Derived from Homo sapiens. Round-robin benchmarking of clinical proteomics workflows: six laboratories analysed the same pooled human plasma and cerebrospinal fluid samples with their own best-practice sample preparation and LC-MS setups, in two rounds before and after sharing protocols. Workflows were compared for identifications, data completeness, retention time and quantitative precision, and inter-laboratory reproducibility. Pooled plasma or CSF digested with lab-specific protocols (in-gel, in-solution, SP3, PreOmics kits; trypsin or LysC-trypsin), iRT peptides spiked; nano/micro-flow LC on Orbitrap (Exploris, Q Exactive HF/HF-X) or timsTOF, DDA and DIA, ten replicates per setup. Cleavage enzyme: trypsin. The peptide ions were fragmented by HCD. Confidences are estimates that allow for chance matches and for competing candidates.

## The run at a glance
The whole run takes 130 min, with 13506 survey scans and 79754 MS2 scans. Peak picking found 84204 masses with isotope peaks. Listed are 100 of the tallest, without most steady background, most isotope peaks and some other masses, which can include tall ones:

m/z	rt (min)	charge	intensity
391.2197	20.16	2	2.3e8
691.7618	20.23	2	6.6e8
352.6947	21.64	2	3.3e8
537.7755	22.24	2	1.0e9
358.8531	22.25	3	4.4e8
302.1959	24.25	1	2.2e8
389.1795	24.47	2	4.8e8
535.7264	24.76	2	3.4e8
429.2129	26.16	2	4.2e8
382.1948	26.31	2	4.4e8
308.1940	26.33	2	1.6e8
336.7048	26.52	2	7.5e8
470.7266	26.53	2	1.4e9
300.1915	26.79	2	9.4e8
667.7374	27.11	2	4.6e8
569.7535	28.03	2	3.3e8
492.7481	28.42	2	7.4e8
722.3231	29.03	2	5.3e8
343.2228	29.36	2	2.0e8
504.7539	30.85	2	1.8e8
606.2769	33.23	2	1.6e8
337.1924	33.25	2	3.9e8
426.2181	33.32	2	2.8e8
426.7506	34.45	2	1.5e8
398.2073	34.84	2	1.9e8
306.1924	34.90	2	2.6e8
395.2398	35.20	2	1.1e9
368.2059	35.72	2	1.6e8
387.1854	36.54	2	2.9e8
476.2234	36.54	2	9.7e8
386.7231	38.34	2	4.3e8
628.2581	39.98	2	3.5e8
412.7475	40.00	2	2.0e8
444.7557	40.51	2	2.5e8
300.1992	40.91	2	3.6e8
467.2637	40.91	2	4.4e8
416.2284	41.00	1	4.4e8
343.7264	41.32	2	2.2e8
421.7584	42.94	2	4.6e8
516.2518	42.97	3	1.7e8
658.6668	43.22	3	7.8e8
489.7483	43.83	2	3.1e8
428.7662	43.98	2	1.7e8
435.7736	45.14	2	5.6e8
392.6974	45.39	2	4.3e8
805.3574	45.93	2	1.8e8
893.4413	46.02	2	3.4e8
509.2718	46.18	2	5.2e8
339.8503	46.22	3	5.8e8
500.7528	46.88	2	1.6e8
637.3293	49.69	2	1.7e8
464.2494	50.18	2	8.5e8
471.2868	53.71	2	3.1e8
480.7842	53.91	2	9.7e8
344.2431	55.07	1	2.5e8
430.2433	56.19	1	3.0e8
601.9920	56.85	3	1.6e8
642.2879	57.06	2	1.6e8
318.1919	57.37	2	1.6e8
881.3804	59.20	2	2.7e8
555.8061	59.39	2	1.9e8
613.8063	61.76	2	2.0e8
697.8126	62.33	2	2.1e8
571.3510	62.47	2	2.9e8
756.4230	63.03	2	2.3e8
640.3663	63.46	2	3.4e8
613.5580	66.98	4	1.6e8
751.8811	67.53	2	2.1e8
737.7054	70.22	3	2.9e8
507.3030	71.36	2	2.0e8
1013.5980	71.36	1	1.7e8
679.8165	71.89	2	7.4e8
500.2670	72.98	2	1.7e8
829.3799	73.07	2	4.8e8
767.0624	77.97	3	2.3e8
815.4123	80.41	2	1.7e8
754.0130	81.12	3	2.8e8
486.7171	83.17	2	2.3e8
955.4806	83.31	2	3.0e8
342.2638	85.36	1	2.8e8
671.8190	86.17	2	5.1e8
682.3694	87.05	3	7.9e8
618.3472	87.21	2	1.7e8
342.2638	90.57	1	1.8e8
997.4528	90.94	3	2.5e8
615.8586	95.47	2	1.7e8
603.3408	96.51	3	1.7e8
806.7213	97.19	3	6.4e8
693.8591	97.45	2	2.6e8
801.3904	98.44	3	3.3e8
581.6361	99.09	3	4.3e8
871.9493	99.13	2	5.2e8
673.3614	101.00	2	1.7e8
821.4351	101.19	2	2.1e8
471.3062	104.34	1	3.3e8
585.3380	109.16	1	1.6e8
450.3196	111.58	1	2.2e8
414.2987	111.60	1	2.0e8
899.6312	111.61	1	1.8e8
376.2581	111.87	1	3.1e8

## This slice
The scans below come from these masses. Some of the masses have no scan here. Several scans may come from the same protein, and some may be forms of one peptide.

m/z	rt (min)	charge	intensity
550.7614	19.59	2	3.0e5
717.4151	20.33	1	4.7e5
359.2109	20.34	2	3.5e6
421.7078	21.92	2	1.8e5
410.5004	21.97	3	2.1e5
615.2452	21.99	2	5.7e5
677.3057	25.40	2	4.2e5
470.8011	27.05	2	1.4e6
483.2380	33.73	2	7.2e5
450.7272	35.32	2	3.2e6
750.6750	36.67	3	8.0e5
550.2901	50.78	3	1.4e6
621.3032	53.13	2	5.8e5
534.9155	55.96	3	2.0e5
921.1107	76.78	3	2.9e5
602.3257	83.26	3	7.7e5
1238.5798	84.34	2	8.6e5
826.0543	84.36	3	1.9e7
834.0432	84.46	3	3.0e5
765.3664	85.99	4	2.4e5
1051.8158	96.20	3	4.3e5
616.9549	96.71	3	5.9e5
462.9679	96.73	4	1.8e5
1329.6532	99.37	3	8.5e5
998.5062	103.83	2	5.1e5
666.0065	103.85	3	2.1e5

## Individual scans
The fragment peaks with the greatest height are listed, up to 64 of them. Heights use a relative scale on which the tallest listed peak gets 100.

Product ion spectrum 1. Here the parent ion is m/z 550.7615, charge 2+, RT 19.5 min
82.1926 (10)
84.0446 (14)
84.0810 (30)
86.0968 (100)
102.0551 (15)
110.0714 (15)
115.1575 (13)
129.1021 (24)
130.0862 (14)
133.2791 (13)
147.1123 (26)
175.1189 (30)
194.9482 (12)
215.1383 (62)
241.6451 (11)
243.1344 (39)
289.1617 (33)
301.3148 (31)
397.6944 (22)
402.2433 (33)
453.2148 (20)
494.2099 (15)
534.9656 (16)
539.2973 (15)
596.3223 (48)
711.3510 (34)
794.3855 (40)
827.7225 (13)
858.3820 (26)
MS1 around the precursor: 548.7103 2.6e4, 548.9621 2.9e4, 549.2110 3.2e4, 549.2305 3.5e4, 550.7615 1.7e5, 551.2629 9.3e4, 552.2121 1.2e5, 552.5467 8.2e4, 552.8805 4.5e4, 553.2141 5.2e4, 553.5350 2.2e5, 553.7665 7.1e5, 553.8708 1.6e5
Best candidate: LEM[Oxidation]DGHLNR
Certainty: very strong
Next best: none
From: 45 kDa calcium-binding protein (SDF4, Q9BRK5)
Assigned peaks: 86.0968 -> imm. L/I; 215.1383 -> a_2; 596.3223 -> y_5; 794.3855 -> y_7-CH4SO; 243.1344 -> b_2; 711.3510 -> y_6; 402.2433 -> y_3; 289.1617 -> y_2; 175.1189 -> y_1; 858.3820 -> y_7; 539.2973 -> y_4; 110.0714 -> imm. H; 494.2099 -> y_8(2+); 102.0551 -> imm. E; 84.0446 -> imm. E-H2O

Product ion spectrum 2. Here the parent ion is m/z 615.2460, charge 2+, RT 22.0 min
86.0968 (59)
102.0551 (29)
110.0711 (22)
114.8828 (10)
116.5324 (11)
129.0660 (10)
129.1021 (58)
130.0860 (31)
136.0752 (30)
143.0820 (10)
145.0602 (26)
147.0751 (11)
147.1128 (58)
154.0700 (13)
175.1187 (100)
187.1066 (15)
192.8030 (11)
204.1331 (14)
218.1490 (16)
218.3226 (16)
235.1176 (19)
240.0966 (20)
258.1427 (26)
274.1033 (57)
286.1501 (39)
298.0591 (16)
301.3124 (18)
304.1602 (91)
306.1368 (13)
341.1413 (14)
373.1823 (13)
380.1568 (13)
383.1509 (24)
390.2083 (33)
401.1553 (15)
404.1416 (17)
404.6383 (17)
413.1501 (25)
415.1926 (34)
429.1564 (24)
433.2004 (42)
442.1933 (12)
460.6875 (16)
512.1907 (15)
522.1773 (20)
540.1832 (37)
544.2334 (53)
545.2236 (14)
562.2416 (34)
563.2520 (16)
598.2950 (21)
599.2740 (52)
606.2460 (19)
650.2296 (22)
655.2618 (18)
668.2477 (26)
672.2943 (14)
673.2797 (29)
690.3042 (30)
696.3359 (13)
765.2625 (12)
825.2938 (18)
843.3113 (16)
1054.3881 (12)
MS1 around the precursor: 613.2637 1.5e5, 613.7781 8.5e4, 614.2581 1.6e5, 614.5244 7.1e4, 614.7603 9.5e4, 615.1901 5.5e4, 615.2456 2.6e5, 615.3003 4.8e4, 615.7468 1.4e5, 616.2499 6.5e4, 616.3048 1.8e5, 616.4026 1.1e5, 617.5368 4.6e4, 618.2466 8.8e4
Best candidate: SGELEQEEER with an aluminium ion in place of three protons (+23.958 Da) (unlocalised)
Certainty: strong
Next best: none
From: Chromogranin-A (CHGA, P10645)
Assigned peaks: 175.1187 -> y_1; 304.1602 -> y_2; 86.0968 -> imm. L/I; 274.1033 -> b_3; 544.2334 -> y_4-H2O; 433.2004 -> y_3; 286.1501 -> y_2-H2O; 540.1832 -> b_5; 415.1926 -> y_3-H2O; 562.2416 -> y_4; 690.3042 -> y_5; 102.0551 -> imm. E; 673.2797 -> y_5-NH3; 668.2477 -> b_6; 145.0602 -> b_2; 413.1501 -> y_6-H2O(2+); 650.2296 -> b_6-H2O; 522.1773 -> b_5-H2O; 606.2460 -> precursor-H2O(2+); 825.2938 -> y_6-H2O; 843.3113 -> y_6; 512.1907 -> a_5; 545.2236 -> y_4-NH3; 672.2943 -> y_5-H2O

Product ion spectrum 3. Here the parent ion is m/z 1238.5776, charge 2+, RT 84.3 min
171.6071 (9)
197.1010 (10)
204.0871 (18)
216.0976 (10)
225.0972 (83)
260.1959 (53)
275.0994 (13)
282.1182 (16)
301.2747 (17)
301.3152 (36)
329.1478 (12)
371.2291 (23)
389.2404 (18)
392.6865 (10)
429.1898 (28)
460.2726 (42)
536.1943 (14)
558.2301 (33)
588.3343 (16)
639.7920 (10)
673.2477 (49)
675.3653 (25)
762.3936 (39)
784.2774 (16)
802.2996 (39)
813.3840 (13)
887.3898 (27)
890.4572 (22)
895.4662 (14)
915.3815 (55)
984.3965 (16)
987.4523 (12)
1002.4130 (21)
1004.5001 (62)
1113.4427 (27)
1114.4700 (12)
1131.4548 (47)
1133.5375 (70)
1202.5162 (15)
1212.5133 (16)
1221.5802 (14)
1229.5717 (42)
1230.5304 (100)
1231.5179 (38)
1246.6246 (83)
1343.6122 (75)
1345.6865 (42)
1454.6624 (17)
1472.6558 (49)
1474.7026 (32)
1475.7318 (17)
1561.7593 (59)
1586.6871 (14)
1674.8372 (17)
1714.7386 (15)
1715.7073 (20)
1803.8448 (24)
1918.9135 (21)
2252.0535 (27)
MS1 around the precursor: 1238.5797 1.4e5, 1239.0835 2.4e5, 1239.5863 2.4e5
Best candidate: HSGFEDELSEVLENQSSQAELK
Certainty: very strong
Next best: none
From: Chromogranin-A (CHGA, P10645)
Assigned peaks: 1230.5304 -> b_11; 1246.6246 -> y_11; 225.0972 -> b_2; 1343.6122 -> b_12; 1133.5375 -> y_10; 1004.5001 -> y_9; 1561.7593 -> y_14; 915.3815 -> b_8; 260.1959 -> y_2; 673.2477 -> b_6; 1472.6558 -> b_13; 1131.4548 -> b_10; 460.2726 -> y_4; 1345.6865 -> y_12; 1229.5717 -> precursor-H2O(2+); 802.2996 -> b_7; 762.3936 -> y_7; 558.2301 -> b_5; 429.1898 -> b_4; 1113.4427 -> b_10-H2O; 2252.0535 -> y_20; 887.3898 -> a_8; 675.3653 -> y_6; 371.2291 -> y_3-H2O; 890.4572 -> y_8; 1002.4130 -> b_9; 1918.9135 -> y_17; 389.2404 -> y_3; 1454.6624 -> b_13-H2O; 1674.8372 -> y_15; 282.1182 -> b_3; 984.3965 -> b_9-H2O; 588.3343 -> y_5; 784.2774 -> b_7-H2O; 1212.5133 -> b_11-H2O; 1714.7386 -> b_15; 1586.6871 -> b_14; 216.0976 -> QS internal; 197.1010 -> a_2

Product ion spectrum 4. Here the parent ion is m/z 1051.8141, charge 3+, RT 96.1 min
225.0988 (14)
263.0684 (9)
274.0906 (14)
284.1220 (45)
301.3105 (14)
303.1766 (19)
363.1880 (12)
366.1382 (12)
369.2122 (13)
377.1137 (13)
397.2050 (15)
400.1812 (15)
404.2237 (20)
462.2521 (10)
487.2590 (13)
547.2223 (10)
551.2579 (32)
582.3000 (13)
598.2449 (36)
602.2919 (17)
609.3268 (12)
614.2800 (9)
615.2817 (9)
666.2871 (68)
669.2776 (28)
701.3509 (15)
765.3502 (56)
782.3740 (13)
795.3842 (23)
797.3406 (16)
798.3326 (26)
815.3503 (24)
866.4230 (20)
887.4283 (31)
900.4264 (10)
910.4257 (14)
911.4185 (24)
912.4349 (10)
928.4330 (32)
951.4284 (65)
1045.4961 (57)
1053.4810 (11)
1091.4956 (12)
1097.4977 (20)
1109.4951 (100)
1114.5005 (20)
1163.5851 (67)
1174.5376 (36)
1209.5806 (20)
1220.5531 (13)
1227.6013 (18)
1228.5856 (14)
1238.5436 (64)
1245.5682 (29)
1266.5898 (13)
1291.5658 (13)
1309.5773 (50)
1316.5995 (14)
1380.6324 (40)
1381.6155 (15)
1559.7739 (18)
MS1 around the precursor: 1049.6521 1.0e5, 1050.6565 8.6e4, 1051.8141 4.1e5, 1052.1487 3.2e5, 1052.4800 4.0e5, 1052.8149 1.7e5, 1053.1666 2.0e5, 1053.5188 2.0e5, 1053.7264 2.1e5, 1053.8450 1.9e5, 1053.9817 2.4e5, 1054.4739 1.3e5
Best candidate: QSVGNEAEIWLGLNDM[Oxidation]AAEGTWVDM[Oxidation]TGAR
Certainty: very strong
Next best: none
From: Tetranectin (CLEC3B, P05452)
Assigned peaks: 1109.4951 -> y_10; 666.2871 -> y_6; 951.4284 -> y_8; 1238.5436 -> y_11; 1045.4961 -> y_10-CH4SO; 765.3502 -> y_7; 1309.5773 -> y_12; 1380.6324 -> y_13; 1174.5376 -> y_11-CH4SO; 598.2449 -> b_6-NH3; 928.4330 -> b_9; 551.2579 -> y_5; 887.4283 -> y_8-CH4SO; 669.2776 -> b_7-NH3; 798.3326 -> b_8-NH3; 815.3503 -> b_8; 911.4185 -> b_9-NH3; 1097.4977 -> b_10-NH3; 404.2237 -> y_4; 1114.5005 -> b_10; 1209.5806 -> b_11-H2O; 303.1766 -> y_3; 1227.6013 -> b_11; 797.3406 -> b_8-H2O; 701.3509 -> y_7-CH4SO; 400.1812 -> VGNE internal; 910.4257 -> b_9-H2O; 1220.5531 -> y_11-H2O; 1266.5898 -> b_12-H2O; 487.2590 -> y_5-CH4SO; 1291.5658 -> y_12-H2O; 377.1137 -> NDM[Oxidation] internal; 1091.4956 -> y_10-H2O; 615.2817 -> b_6; 263.0684 -> DM[Oxidation] internal

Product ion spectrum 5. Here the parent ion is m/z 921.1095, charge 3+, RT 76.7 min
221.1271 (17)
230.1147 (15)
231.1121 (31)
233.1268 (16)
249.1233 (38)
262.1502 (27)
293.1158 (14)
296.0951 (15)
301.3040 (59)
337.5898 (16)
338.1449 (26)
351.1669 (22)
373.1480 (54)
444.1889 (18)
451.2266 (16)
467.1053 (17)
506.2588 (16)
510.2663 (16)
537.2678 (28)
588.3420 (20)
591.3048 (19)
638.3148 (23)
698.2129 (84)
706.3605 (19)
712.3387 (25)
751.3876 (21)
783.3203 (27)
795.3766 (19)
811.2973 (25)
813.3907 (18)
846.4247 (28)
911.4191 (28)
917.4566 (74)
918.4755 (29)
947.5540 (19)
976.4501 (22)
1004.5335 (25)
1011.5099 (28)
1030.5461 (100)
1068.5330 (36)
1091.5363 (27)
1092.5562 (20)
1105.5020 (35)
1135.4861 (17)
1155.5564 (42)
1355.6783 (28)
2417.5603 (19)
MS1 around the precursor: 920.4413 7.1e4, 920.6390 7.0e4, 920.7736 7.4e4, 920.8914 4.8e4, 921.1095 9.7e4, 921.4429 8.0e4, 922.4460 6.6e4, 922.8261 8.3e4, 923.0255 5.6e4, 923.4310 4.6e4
Best candidate: AHELGGFTYETQASLSGPYLTSVM[Oxidation]GK at M+1
Certainty: strong
Next best: none
From: Transcobalamin-2 (TCN2, P20062)
Assigned peaks: 1155.5564 -> y_11; 1068.5330 -> y_10; 1105.5020 -> b_10; 1011.5099 -> y_9; 537.2678 -> y_5; 1355.6783 -> y_13; 338.1449 -> b_3; 712.3387 -> b_7; 1004.5335 -> y_10-CH4SO; 638.3148 -> y_6; 976.4501 -> b_9; 351.1669 -> y_3; 751.3876 -> y_7; 795.3766 -> b_8-H2O; 813.3907 -> b_8; 506.2588 -> y_9(2+); 451.2266 -> b_4

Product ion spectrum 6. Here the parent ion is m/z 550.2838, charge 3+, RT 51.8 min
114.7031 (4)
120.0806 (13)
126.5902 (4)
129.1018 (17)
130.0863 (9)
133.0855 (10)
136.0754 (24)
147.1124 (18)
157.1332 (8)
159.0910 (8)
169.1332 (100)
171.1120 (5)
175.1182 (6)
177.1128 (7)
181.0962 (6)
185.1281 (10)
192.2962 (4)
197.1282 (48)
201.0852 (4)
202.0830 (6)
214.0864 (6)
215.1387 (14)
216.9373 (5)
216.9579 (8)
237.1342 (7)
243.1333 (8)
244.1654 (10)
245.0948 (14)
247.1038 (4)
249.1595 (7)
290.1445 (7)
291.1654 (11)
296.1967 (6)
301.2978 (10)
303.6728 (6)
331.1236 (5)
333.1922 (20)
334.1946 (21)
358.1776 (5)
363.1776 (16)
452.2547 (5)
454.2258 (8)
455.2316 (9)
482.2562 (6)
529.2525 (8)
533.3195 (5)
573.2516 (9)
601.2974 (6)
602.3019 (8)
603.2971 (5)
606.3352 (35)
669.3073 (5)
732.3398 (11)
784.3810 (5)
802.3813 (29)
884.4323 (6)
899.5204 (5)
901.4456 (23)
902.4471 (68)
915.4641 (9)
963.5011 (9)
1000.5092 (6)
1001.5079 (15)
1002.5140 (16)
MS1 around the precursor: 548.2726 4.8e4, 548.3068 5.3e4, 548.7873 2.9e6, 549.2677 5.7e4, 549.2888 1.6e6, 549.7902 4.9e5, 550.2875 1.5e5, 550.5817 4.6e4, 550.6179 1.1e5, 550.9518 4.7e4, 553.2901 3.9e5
Best candidate: LENSEIPM[Oxidation]IPGAHPK
Certainty: strong
Next best: none
From: Proline-rich transmembrane protein 3 (PRRT3, Q5FWE3)
Assigned peaks: 606.3352 -> y_6; 147.1124 -> y_1; 129.1018 -> y_1-H2O; 215.1387 -> a_2; 244.1654 -> y_2; 963.5011 -> y_9; 130.0863 -> y_1-NH3; 573.2516 -> b_5; 243.1333 -> b_2; 482.2562 -> y_9(2+); 303.6728 -> y_6(2+); 452.2547 -> y_4; 669.3073 -> b_6-NH3

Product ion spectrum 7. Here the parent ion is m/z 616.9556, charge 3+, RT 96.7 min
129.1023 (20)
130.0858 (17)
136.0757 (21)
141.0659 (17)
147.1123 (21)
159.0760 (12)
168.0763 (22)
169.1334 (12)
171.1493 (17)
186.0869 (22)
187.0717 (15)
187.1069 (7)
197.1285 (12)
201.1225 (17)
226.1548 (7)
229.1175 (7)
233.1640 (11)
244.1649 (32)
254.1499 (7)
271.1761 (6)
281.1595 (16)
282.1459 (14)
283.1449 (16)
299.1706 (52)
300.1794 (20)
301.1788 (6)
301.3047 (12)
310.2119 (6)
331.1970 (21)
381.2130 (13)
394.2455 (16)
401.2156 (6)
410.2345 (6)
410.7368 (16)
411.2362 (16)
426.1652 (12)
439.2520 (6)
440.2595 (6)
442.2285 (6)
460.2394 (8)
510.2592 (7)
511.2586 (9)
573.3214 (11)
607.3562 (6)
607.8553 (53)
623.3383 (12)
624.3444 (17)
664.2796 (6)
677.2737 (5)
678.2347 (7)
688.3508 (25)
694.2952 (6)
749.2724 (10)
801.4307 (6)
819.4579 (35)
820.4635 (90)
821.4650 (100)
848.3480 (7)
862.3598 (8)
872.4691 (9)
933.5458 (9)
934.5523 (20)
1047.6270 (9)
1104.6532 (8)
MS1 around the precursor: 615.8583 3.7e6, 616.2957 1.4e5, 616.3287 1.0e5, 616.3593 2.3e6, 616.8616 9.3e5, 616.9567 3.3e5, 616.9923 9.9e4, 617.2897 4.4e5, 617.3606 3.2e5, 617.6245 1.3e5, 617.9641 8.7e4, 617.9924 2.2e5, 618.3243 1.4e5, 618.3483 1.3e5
Best candidate: ADLFYDVEALDLESPK plus an aluminium ion in place of three protons (+23.958 Da), site not determined
Certainty: strong
Next best: none
From: Histidine-rich glycoprotein (HRG, P04196)
Assigned peaks: 244.1649 -> y_2; 688.3508 -> y_6; 331.1970 -> y_3; 147.1123 -> y_1; 136.0757 -> imm. Y; 129.1023 -> y_1-H2O; 130.0858 -> y_1-NH3; 187.0717 -> b_2; 282.1459 -> b_3-H2O; 159.0760 -> a_2; 573.3214 -> y_5; 749.2724 -> b_6; 872.4691 -> y_8; 460.2394 -> y_4; 848.3480 -> b_7; 226.1548 -> y_2-H2O; 442.2285 -> y_4-H2O; 401.2156 -> y_7(2+); 801.4307 -> y_7

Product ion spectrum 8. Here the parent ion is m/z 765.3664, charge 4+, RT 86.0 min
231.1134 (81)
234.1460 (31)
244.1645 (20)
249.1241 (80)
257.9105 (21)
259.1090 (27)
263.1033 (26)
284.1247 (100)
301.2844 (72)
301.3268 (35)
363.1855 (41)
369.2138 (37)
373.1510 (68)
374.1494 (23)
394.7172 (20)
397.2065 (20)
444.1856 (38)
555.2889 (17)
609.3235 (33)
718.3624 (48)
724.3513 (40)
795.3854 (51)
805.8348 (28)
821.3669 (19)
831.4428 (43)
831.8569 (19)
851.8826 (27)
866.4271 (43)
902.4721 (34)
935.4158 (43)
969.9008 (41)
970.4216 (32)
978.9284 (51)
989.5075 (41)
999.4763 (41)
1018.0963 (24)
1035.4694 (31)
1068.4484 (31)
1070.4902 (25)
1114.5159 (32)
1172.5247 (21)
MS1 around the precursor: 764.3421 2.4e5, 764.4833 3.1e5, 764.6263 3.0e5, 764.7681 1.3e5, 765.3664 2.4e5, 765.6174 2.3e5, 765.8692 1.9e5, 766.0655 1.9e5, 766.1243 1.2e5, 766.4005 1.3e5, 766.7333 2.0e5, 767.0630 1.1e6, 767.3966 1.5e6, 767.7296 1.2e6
Best candidate: EEEGSANRRPEDQELESLSAIEAELEK
Certainty: weak
Next best: none
From: Chromogranin-A (CHGA, P10645), if the peptide is right
Assigned peaks: 978.9284 -> b_17(2+); 718.3624 -> y_6; 831.4428 -> y_7; 935.4158 -> b_16(2+); 989.5075 -> y_9; 902.4721 -> y_8; 1114.5159 -> b_20(2+); 970.4216 -> b_17-NH3(2+); 1035.4694 -> b_18(2+); 805.8348 -> b_14-NH3(2+); 1070.4902 -> b_19-NH3(2+)

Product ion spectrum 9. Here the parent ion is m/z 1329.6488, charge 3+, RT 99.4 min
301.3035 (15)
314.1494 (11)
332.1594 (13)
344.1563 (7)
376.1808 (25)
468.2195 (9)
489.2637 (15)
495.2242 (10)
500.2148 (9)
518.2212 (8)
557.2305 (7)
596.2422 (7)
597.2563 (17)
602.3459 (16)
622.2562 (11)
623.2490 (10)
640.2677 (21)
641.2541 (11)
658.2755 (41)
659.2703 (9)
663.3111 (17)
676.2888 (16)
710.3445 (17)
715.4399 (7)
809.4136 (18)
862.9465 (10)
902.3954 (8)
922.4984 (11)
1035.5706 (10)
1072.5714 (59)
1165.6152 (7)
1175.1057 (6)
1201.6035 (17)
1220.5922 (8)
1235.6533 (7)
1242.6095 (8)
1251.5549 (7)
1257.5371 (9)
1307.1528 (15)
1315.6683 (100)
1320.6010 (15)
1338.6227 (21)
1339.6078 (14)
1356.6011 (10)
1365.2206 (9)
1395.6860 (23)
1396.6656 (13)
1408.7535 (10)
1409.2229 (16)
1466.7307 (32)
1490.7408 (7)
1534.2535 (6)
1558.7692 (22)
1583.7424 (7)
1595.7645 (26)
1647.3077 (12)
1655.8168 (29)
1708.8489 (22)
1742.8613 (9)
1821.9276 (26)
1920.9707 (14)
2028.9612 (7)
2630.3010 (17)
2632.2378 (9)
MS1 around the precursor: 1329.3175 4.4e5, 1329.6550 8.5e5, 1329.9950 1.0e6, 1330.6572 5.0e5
Best candidate: SSGTGQGTPFSYSVPGQANEIVLLEAGHEPMELLINDK at M+1
Certainty: weak
Next best: SSGTGQGTPFSYSVPGQAN[Deamidated]EIVLLEAGHEPMELLINDK [very weak]
Either deamidation, or the instrument picked a heavier isotope.
From: Neuronal pentraxin receptor (NPTXR, O95502), if the peptide is right
Assigned peaks (top candidate): 1315.6683 -> y_24(2+); 1072.5714 -> y_9; 658.2755 -> b_8-H2O; 1466.7307 -> y_13; 1655.8168 -> y_30(2+); 1595.7645 -> y_14; 1821.9276 -> y_16; 376.1808 -> y_3; 1395.6860 -> y_12; 1708.8489 -> y_15; 1201.6035 -> y_10; 597.2563 -> PGQANE internal; 2630.3010 -> y_24; 676.2888 -> b_8; 602.3459 -> y_5; 489.2637 -> y_4; 1307.1528 -> y_24-NH3(2+); 332.1594 -> PFS internal; 1647.3077 -> y_30-NH3(2+); 314.1494 -> PFS-H2O internal; 495.2242 -> PFSY internal; 1356.6011 -> b_14; 1257.5371 -> b_13; 1365.2206 -> y_25(2+); 468.2195 -> PGQAN internal; 500.2148 -> b_6-H2O; 659.2703 -> b_8-NH3; 902.3954 -> b_10-H2O; 518.2212 -> b_6; 557.2305 -> b_7-H2O; 715.4399 -> y_6; 344.1563 -> GTGQ internal; 1165.6152 -> y_21-H2O(2+)

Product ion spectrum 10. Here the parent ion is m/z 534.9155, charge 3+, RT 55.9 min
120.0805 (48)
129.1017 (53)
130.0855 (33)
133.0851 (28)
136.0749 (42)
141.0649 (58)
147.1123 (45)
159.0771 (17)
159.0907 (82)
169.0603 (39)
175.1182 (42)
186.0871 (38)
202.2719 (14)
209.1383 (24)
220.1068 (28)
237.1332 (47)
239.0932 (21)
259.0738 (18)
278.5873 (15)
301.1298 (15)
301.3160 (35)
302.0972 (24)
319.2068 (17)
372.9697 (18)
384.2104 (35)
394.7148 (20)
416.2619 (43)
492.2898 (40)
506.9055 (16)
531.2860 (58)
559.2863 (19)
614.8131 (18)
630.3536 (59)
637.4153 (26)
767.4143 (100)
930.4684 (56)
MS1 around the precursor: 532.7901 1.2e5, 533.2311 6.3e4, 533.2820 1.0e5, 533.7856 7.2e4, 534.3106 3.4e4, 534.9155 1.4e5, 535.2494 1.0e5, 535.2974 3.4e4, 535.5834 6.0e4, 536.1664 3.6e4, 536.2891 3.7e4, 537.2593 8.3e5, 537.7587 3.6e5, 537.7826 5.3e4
Best candidate: ANDGEWYHVDIQR
Certainty: very strong
Next best: none
From: Neurexin-3 (NRXN3, Q9Y4C0)
Assigned peaks: 767.4143 -> y_6; 159.0907 -> imm. W; 630.3536 -> y_5; 531.2860 -> y_4; 930.4684 -> y_7; 237.1332 -> HV internal; 416.2619 -> y_3; 136.0749 -> imm. Y; 175.1182 -> y_1; 169.0603 -> b_2-NH3; 186.0871 -> b_2; 384.2104 -> y_6(2+); 302.0972 -> DGE internal; 209.1383 -> HV-CO internal; 301.1298 -> YH internal

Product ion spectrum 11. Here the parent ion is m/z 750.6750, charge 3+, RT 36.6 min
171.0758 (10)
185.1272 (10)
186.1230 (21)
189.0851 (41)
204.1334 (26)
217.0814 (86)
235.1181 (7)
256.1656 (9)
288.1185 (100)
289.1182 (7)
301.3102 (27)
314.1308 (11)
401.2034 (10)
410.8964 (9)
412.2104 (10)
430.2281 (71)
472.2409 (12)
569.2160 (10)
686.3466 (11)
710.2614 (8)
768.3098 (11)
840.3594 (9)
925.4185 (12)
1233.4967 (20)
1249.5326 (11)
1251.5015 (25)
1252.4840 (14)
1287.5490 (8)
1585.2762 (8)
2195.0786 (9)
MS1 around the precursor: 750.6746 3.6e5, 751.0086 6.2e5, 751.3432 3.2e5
Best candidate: SEALAVDGAGKPGAEEAQDPEGK and an aluminium ion in place of three protons (+23.958 Da), position not fixed by the fragments
Certainty: strong
Next best: none
From: Chromogranin-A (CHGA, P10645)
Assigned peaks: 288.1185 -> b_3; 217.0814 -> b_2; 430.2281 -> y_4; 189.0851 -> a_2; 204.1334 -> y_2; 1251.5015 -> y_12; 186.1230 -> y_2-H2O; 1233.4967 -> y_12-H2O; 925.4185 -> y_19(2+); 472.2409 -> b_5; 768.3098 -> y_7; 401.2034 -> b_4; 185.1272 -> AL internal; 569.2160 -> y_5; 256.1656 -> ALA internal; 840.3594 -> y_17(2+)

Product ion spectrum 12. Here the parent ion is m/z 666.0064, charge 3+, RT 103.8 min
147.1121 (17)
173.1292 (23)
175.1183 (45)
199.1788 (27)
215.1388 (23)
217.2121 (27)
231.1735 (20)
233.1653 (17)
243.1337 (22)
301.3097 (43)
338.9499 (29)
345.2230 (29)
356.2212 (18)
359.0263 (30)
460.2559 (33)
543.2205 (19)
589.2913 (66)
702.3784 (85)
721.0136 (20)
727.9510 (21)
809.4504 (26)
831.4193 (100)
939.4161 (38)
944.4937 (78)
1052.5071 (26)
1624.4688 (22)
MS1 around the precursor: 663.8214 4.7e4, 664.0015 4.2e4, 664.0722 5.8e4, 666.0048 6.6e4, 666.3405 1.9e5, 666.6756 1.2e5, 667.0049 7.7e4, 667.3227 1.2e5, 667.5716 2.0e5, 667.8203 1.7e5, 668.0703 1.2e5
Best candidate: DGPWDSPALILELEDAVR
Certainty: strong
Next best: none
From: Neuronal pentraxin receptor (NPTXR, O95502)
Assigned peaks: 831.4193 -> y_7; 702.3784 -> y_6; 944.4937 -> y_8; 589.2913 -> y_5; 175.1183 -> y_1; 939.4161 -> b_9; 460.2559 -> y_4; 345.2230 -> y_3; 1052.5071 -> b_10; 215.1388 -> LE-CO internal; 243.1337 -> LE internal

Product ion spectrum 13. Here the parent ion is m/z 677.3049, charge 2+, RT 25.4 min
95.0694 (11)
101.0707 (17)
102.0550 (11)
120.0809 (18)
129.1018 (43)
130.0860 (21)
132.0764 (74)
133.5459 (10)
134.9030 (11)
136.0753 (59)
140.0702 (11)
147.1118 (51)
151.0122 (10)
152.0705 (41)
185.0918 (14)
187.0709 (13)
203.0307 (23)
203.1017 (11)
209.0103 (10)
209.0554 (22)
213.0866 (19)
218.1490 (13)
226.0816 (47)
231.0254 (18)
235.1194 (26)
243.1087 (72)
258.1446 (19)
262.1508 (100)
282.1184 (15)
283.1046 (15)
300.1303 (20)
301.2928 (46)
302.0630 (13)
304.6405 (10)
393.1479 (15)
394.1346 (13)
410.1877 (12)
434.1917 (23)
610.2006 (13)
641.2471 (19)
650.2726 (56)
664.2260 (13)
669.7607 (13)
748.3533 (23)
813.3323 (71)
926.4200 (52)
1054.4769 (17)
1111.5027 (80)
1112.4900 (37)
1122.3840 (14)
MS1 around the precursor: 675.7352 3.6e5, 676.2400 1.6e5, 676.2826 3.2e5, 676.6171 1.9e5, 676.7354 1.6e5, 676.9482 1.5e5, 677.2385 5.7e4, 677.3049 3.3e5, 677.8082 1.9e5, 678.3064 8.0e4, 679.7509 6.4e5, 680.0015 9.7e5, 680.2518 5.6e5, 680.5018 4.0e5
Best candidate: NQGQLYSEGDSR
Certainty: very strong
Next best: none
From: Extracellular matrix protein 2 (ECM2, O94769)
Assigned peaks: 262.1508 -> y_2; 1111.5027 -> y_10; 243.1087 -> b_2; 813.3323 -> y_7; 136.0753 -> imm. Y; 650.2726 -> y_6; 926.4200 -> y_8; 226.0816 -> b_2-NH3; 300.1303 -> b_3; 101.0707 -> imm. Q; 1054.4769 -> y_9; 282.1184 -> b_3-H2O; 283.1046 -> b_3-NH3; 187.0709 -> EG internal; 102.0550 -> imm. E

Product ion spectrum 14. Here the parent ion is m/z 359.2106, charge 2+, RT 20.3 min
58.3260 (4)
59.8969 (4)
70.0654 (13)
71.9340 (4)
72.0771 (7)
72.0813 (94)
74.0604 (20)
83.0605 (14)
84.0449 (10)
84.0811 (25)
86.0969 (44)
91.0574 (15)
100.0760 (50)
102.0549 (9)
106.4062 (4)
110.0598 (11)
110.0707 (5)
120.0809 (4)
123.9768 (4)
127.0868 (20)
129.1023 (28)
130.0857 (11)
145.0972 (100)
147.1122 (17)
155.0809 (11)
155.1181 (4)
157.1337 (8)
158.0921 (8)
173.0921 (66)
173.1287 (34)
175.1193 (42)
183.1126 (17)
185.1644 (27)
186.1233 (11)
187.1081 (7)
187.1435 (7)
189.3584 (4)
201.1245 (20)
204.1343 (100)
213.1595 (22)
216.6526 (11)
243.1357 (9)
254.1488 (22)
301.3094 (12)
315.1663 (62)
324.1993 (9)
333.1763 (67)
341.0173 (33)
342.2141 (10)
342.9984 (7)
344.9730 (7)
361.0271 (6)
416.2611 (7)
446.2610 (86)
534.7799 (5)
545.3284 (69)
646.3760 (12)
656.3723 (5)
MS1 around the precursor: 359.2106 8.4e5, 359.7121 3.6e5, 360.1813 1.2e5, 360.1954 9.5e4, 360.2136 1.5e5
Best candidate: ATVIEGK
Certainty: very strong
Next best: none
From: Calsyntenin-1 (CLSTN1, O94985)
Assigned peaks: 145.0972 -> a_2; 204.1343 -> y_2; 72.0813 -> imm. V; 446.2610 -> y_4; 545.3284 -> y_5; 333.1763 -> y_3; 173.0921 -> b_2; 315.1663 -> y_3-H2O; 86.0969 -> imm. L/I; 173.1287 -> TV-CO internal; 129.1023 -> y_1-H2O; 185.1644 -> VI-CO internal; 84.0811 -> imm. K-NH3; 254.1488 -> b_3-H2O; 213.1595 -> VI internal; 74.0604 -> imm. T; 201.1245 -> TV internal; 183.1126 -> TV-H2O internal; 147.1122 -> y_1; 646.3760 -> y_6; 186.1233 -> y_2-H2O; 130.0857 -> y_1-NH3; 155.0809 -> b_2-H2O; 84.0449 -> imm. E-H2O; 243.1357 -> IE internal; 102.0549 -> imm. E; 187.1081 -> y_2-NH3

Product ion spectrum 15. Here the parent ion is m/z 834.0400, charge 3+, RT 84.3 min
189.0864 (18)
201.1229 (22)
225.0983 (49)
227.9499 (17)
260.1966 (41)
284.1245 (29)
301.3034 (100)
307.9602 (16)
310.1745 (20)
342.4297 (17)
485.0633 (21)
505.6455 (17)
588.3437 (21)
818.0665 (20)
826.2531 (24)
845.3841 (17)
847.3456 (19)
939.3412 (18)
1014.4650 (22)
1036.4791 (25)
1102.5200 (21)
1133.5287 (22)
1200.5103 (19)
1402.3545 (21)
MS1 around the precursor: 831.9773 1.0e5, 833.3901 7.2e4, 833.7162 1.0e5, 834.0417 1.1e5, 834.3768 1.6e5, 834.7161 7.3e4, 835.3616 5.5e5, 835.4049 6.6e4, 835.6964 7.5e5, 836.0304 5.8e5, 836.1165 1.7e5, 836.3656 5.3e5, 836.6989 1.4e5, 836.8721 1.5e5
Best candidate: HSGFEDELSEVLENQSSQAELK and an aluminium ion in place of three protons (+23.958 Da), position not fixed by the fragments
Certainty: weak
Next best: none
From: Chromogranin-A (CHGA, P10645), if the peptide is right
Assigned peaks: 225.0983 -> b_2; 260.1966 -> y_2; 1036.4791 -> y_18(2+); 826.2531 -> b_7; 1133.5287 -> y_10; 588.3437 -> y_5; 939.3412 -> b_8

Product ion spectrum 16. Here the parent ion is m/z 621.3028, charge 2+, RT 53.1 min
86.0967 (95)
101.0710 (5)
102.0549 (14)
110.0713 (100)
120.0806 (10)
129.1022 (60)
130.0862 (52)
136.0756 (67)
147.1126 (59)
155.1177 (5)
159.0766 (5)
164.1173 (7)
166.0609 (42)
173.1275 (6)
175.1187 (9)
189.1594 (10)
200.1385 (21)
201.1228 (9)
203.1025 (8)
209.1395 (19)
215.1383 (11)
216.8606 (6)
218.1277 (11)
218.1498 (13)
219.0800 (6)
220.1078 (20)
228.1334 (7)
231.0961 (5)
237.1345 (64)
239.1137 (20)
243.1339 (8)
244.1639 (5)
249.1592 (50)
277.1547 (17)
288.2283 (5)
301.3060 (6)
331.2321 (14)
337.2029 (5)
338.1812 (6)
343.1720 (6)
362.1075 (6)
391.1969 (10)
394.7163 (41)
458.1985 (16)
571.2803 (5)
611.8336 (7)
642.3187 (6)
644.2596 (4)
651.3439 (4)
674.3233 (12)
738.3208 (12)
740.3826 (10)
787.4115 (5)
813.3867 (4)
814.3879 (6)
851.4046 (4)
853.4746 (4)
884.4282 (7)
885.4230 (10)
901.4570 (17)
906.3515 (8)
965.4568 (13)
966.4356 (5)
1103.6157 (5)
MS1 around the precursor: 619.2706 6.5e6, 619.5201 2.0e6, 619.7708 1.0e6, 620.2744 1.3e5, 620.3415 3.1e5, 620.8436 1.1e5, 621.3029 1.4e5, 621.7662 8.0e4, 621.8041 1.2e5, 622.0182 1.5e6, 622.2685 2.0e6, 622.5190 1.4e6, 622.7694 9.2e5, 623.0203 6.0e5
Best candidate: YLNLGM[Oxidation]C[Carbamidomethyl]NLK
Certainty: moderate
Next best: YLNLGM[Oxidation]C[Carbamidomethyl]NIK [very weak]
These differ only by I and L, which have the same mass.
From: Leucine-rich repeat-containing protein 4B (LRRC4B, Q9NT99) (or a close relative)
Assigned peaks (top candidate): 86.0967 -> imm. L/I; 136.0756 -> imm. Y; 129.1022 -> y_1-H2O; 147.1126 -> y_1; 130.0862 -> y_1-NH3; 249.1592 -> a_2; 277.1547 -> b_2; 901.4570 -> y_8-CH4SO; 965.4568 -> y_8; 738.3208 -> y_6; 674.3233 -> y_6-CH4SO; 391.1969 -> b_3; 787.4115 -> y_7-CH4SO; 851.4046 -> y_7

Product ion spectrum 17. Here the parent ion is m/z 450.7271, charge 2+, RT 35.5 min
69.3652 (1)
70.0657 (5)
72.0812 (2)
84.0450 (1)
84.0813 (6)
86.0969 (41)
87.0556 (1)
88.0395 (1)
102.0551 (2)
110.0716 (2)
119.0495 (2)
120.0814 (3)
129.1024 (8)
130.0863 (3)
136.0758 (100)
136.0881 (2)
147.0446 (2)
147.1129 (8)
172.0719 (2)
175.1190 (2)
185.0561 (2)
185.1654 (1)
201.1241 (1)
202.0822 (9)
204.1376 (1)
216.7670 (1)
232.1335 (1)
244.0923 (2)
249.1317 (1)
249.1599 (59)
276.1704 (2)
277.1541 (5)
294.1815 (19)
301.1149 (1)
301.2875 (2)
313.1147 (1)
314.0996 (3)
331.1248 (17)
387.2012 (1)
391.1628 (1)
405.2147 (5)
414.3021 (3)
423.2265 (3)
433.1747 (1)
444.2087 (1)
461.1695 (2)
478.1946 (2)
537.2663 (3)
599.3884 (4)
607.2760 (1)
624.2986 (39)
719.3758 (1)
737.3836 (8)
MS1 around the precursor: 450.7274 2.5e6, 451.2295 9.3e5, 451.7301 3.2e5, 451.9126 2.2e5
Best candidate: YISNEFK
Certainty: very strong
Next best: none
From: Calsyntenin-1 (CLSTN1, O94985)
Assigned peaks: 136.0758 -> imm. Y; 249.1599 -> a_2; 86.0969 -> imm. L/I; 624.2986 -> y_5; 294.1815 -> y_2; 331.1248 -> SNE internal; 202.0822 -> SN internal; 737.3836 -> y_6; 147.1129 -> y_1; 129.1024 -> y_1-H2O; 84.0813 -> imm. K-NH3; 277.1541 -> b_2; 405.2147 -> y_3-H2O; 423.2265 -> y_3; 120.0814 -> imm. F; 130.0863 -> y_1-NH3; 537.2663 -> y_4; 276.1704 -> y_2-H2O; 102.0551 -> imm. E; 478.1946 -> SNEF internal; 244.0923 -> NE internal; 719.3758 -> y_6-H2O; 607.2760 -> b_5; 313.1147 -> SNE-H2O internal; 87.0556 -> imm. N; 201.1241 -> IS internal; 444.2087 -> ISNE internal; 84.0450 -> imm. E-H2O; 391.1628 -> NEF internal

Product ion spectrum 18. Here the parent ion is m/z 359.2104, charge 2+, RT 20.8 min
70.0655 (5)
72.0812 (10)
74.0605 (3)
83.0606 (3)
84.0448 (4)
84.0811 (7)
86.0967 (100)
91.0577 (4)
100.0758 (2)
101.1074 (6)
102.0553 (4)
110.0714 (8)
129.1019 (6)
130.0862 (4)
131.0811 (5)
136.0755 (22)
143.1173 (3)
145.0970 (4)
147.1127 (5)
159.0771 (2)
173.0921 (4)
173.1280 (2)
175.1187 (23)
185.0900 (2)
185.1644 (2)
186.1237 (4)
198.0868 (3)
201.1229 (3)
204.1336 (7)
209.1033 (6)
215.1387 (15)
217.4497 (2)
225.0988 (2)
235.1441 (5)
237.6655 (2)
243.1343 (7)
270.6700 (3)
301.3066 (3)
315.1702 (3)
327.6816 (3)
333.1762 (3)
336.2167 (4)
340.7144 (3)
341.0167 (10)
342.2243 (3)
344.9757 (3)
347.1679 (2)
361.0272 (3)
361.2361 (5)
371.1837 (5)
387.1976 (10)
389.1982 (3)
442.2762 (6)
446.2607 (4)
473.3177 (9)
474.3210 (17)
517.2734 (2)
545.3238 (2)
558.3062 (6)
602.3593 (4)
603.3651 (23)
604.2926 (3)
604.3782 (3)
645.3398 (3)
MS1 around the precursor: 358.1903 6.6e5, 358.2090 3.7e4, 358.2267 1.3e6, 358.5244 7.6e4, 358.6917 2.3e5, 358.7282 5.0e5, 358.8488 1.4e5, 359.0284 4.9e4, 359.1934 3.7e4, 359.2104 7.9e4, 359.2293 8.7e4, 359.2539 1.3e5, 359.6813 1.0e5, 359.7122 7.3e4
Same precursor as scan 14. Recurring here: that scan's b_2, y_1, y_2, y_3, y_4 and y_5.
Best candidate: ATVIEGK
Certainty: strong
Next best: none
From: Calsyntenin-1 (CLSTN1, O94985)
Assigned peaks: 86.0967 -> imm. L/I; 72.0812 -> imm. V; 204.1336 -> y_2; 84.0811 -> imm. K-NH3; 129.1019 -> y_1-H2O; 101.1074 -> imm. K; 147.1127 -> y_1; 130.0862 -> y_1-NH3; 446.2607 -> y_4; 145.0970 -> a_2; 186.1237 -> y_2-H2O; 84.0448 -> imm. E-H2O; 173.0921 -> b_2; 102.0553 -> imm. E; 333.1762 -> y_3; 74.0605 -> imm. T; 545.3238 -> y_5

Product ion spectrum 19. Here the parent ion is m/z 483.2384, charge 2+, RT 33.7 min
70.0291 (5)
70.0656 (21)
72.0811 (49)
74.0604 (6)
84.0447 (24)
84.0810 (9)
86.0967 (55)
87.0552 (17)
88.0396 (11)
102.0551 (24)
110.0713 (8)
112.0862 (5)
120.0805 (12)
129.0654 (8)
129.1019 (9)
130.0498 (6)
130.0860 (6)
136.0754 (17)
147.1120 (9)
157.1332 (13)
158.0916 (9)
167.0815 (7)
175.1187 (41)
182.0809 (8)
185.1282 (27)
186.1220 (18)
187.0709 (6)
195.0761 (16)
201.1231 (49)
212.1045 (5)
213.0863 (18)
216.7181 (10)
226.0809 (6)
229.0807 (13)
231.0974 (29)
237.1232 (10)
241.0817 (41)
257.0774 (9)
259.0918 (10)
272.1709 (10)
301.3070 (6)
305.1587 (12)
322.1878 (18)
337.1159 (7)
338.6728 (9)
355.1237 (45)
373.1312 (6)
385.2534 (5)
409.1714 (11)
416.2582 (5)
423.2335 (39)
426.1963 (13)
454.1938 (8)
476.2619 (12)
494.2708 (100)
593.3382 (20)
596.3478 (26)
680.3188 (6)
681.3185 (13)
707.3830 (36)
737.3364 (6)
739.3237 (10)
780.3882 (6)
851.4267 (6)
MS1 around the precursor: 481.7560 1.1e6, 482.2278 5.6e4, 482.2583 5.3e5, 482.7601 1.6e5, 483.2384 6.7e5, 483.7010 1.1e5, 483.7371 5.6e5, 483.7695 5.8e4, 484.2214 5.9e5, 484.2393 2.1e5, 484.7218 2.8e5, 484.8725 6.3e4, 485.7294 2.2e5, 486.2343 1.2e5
Best candidate: EENVATFR
Certainty: very strong
Next best: none
From: Neurexin-3 (NRXN3, Q9Y4C0)
Assigned peaks: 494.2708 -> y_4; 72.0811 -> imm. V; 355.1237 -> b_3-H2O; 175.1187 -> y_1; 241.0817 -> b_2-H2O; 423.2335 -> y_3; 707.3830 -> y_6; 231.0974 -> a_2; 84.0447 -> imm. E-H2O; 102.0551 -> a_1; 593.3382 -> y_5; 322.1878 -> y_2; 87.0552 -> imm. N; 305.1587 -> y_2-NH3; 120.0805 -> imm. F; 476.2619 -> y_4-H2O; 259.0918 -> b_2; 158.0916 -> y_1-NH3; 454.1938 -> b_4-H2O; 74.0604 -> imm. T; 373.1312 -> b_3; 112.0862 -> imm. R-NH3

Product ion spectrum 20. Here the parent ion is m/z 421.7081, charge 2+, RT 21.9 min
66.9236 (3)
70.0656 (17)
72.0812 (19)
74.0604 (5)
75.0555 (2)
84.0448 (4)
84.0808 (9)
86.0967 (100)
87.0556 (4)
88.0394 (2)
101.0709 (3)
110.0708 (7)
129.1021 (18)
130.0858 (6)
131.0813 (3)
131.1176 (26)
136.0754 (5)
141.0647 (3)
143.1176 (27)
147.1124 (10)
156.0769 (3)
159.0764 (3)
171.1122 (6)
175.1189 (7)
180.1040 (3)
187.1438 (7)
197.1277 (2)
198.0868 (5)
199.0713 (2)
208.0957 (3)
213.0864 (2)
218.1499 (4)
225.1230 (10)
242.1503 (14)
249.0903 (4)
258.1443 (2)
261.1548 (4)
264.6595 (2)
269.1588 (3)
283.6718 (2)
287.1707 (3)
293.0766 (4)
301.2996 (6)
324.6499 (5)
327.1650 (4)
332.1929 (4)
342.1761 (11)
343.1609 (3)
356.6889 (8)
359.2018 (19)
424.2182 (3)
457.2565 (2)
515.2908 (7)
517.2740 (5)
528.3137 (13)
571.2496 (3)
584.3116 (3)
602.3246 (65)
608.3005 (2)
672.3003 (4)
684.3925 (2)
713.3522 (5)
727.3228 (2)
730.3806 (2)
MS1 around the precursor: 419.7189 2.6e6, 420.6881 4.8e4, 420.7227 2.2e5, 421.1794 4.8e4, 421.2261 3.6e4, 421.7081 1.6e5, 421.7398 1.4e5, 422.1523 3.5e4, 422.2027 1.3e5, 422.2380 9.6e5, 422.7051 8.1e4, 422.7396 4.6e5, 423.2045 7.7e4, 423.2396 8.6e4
Best candidate: GITM[Oxidation]YNK
Certainty: very strong
Next best: none
From: Extracellular matrix protein 2 (ECM2, O94769)
Assigned peaks: 86.0967 -> imm. L/I; 143.1176 -> a_2; 129.1021 -> y_1-H2O; 147.1124 -> y_1; 84.0808 -> imm. K-NH3; 171.1122 -> b_2; 130.0858 -> y_1-NH3; 136.0754 -> imm. Y; 74.0604 -> imm. T; 672.3003 -> y_5; 87.0556 -> imm. N; 261.1548 -> y_2; 424.2182 -> y_3; 571.2496 -> y_4; 608.3005 -> y_5-CH4SO

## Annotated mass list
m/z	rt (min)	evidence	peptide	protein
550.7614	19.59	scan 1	LEM[Oxidation]DGHLNR	SDF4
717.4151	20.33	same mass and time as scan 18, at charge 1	ATVIEGK	CLSTN1
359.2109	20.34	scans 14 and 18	ATVIEGK	CLSTN1
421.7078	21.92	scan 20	GITM[Oxidation]YNK	ECM2
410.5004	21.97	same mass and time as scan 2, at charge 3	SGELEQEEER + an aluminium ion in place of three protons (+23.958 Da) (site open)	CHGA
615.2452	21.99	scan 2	SGELEQEEER with an aluminium ion in place of three protons (+23.958 Da); the site is not settled	CHGA
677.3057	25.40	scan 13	NQGQLYSEGDSR	ECM2
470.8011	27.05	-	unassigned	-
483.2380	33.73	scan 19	EENVATFR	NRXN3
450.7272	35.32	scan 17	YISNEFK	CLSTN1
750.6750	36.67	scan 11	SEALAVDGAGKPGAEEAQDPEGK with an aluminium ion in place of three protons (+23.958 Da); the site is not settled	CHGA
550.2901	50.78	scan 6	LENSEIPM[Oxidation]IPGAHPK	PRRT3
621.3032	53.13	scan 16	YLNLGM[Oxidation]C[Carbamidomethyl]NLK (I or L uncertain)	LRRC4B (or a close relative)
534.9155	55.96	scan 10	ANDGEWYHVDIQR	NRXN3
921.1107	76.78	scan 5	AHELGGFTYETQASLSGPYLTSVM[Oxidation]GK at M+1	TCN2
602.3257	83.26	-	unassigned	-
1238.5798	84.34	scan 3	HSGFEDELSEVLENQSSQAELK	CHGA
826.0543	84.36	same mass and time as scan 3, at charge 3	HSGFEDELSEVLENQSSQAELK	CHGA
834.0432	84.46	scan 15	HSGFEDELSEVLENQSSQAELK plus an aluminium ion in place of three protons (+23.958 Da), site not determined (only a guess)	CHGA, if the peptide is right
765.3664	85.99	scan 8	EEEGSANRRPEDQELESLSAIEAELEK (uncertain)	CHGA, if the peptide is right
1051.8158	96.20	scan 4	QSVGNEAEIWLGLNDM[Oxidation]AAEGTWVDM[Oxidation]TGAR	CLEC3B
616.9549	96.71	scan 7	ADLFYDVEALDLESPK with an aluminium ion in place of three protons (+23.958 Da) (unlocalised)	HRG
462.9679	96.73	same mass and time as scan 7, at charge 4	ADLFYDVEALDLESPK with an aluminium ion in place of three protons (+23.958 Da) (unlocalised)	HRG
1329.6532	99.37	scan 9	SSGTGQGTPFSYSVPGQANEIVLLEAGHEPMELLINDK at M+1 (uncertain)	NPTXR, if the peptide is right
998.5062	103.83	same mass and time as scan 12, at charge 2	DGPWDSPALILELEDAVR	NPTXR
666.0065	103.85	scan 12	DGPWDSPALILELEDAVR	NPTXR

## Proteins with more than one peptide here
- Scans 2, 3 and 11: 3 peptides of Chromogranin-A (CHGA, P10645). These scans cover residues 97-118, 272-294 and 322-331 of its 457 residues. Scans 8 and 15 may belong here too.
- Scans 10 and 19: 2 peptides of Neurexin-3 (NRXN3, Q9Y4C0). These scans cover residues 255-262 and 537-549 of its 1643 residues.
- Scans 13 and 20: 2 peptides of Extracellular matrix protein 2 (ECM2, O94769). These scans cover residues 107-113 and 235-246 of its 699 residues.
- Scans 14, 17 and 18: 2 peptides of Calsyntenin-1 (CLSTN1, O94985). These scans cover residues 171-177 and 801-807 of its 981 residues.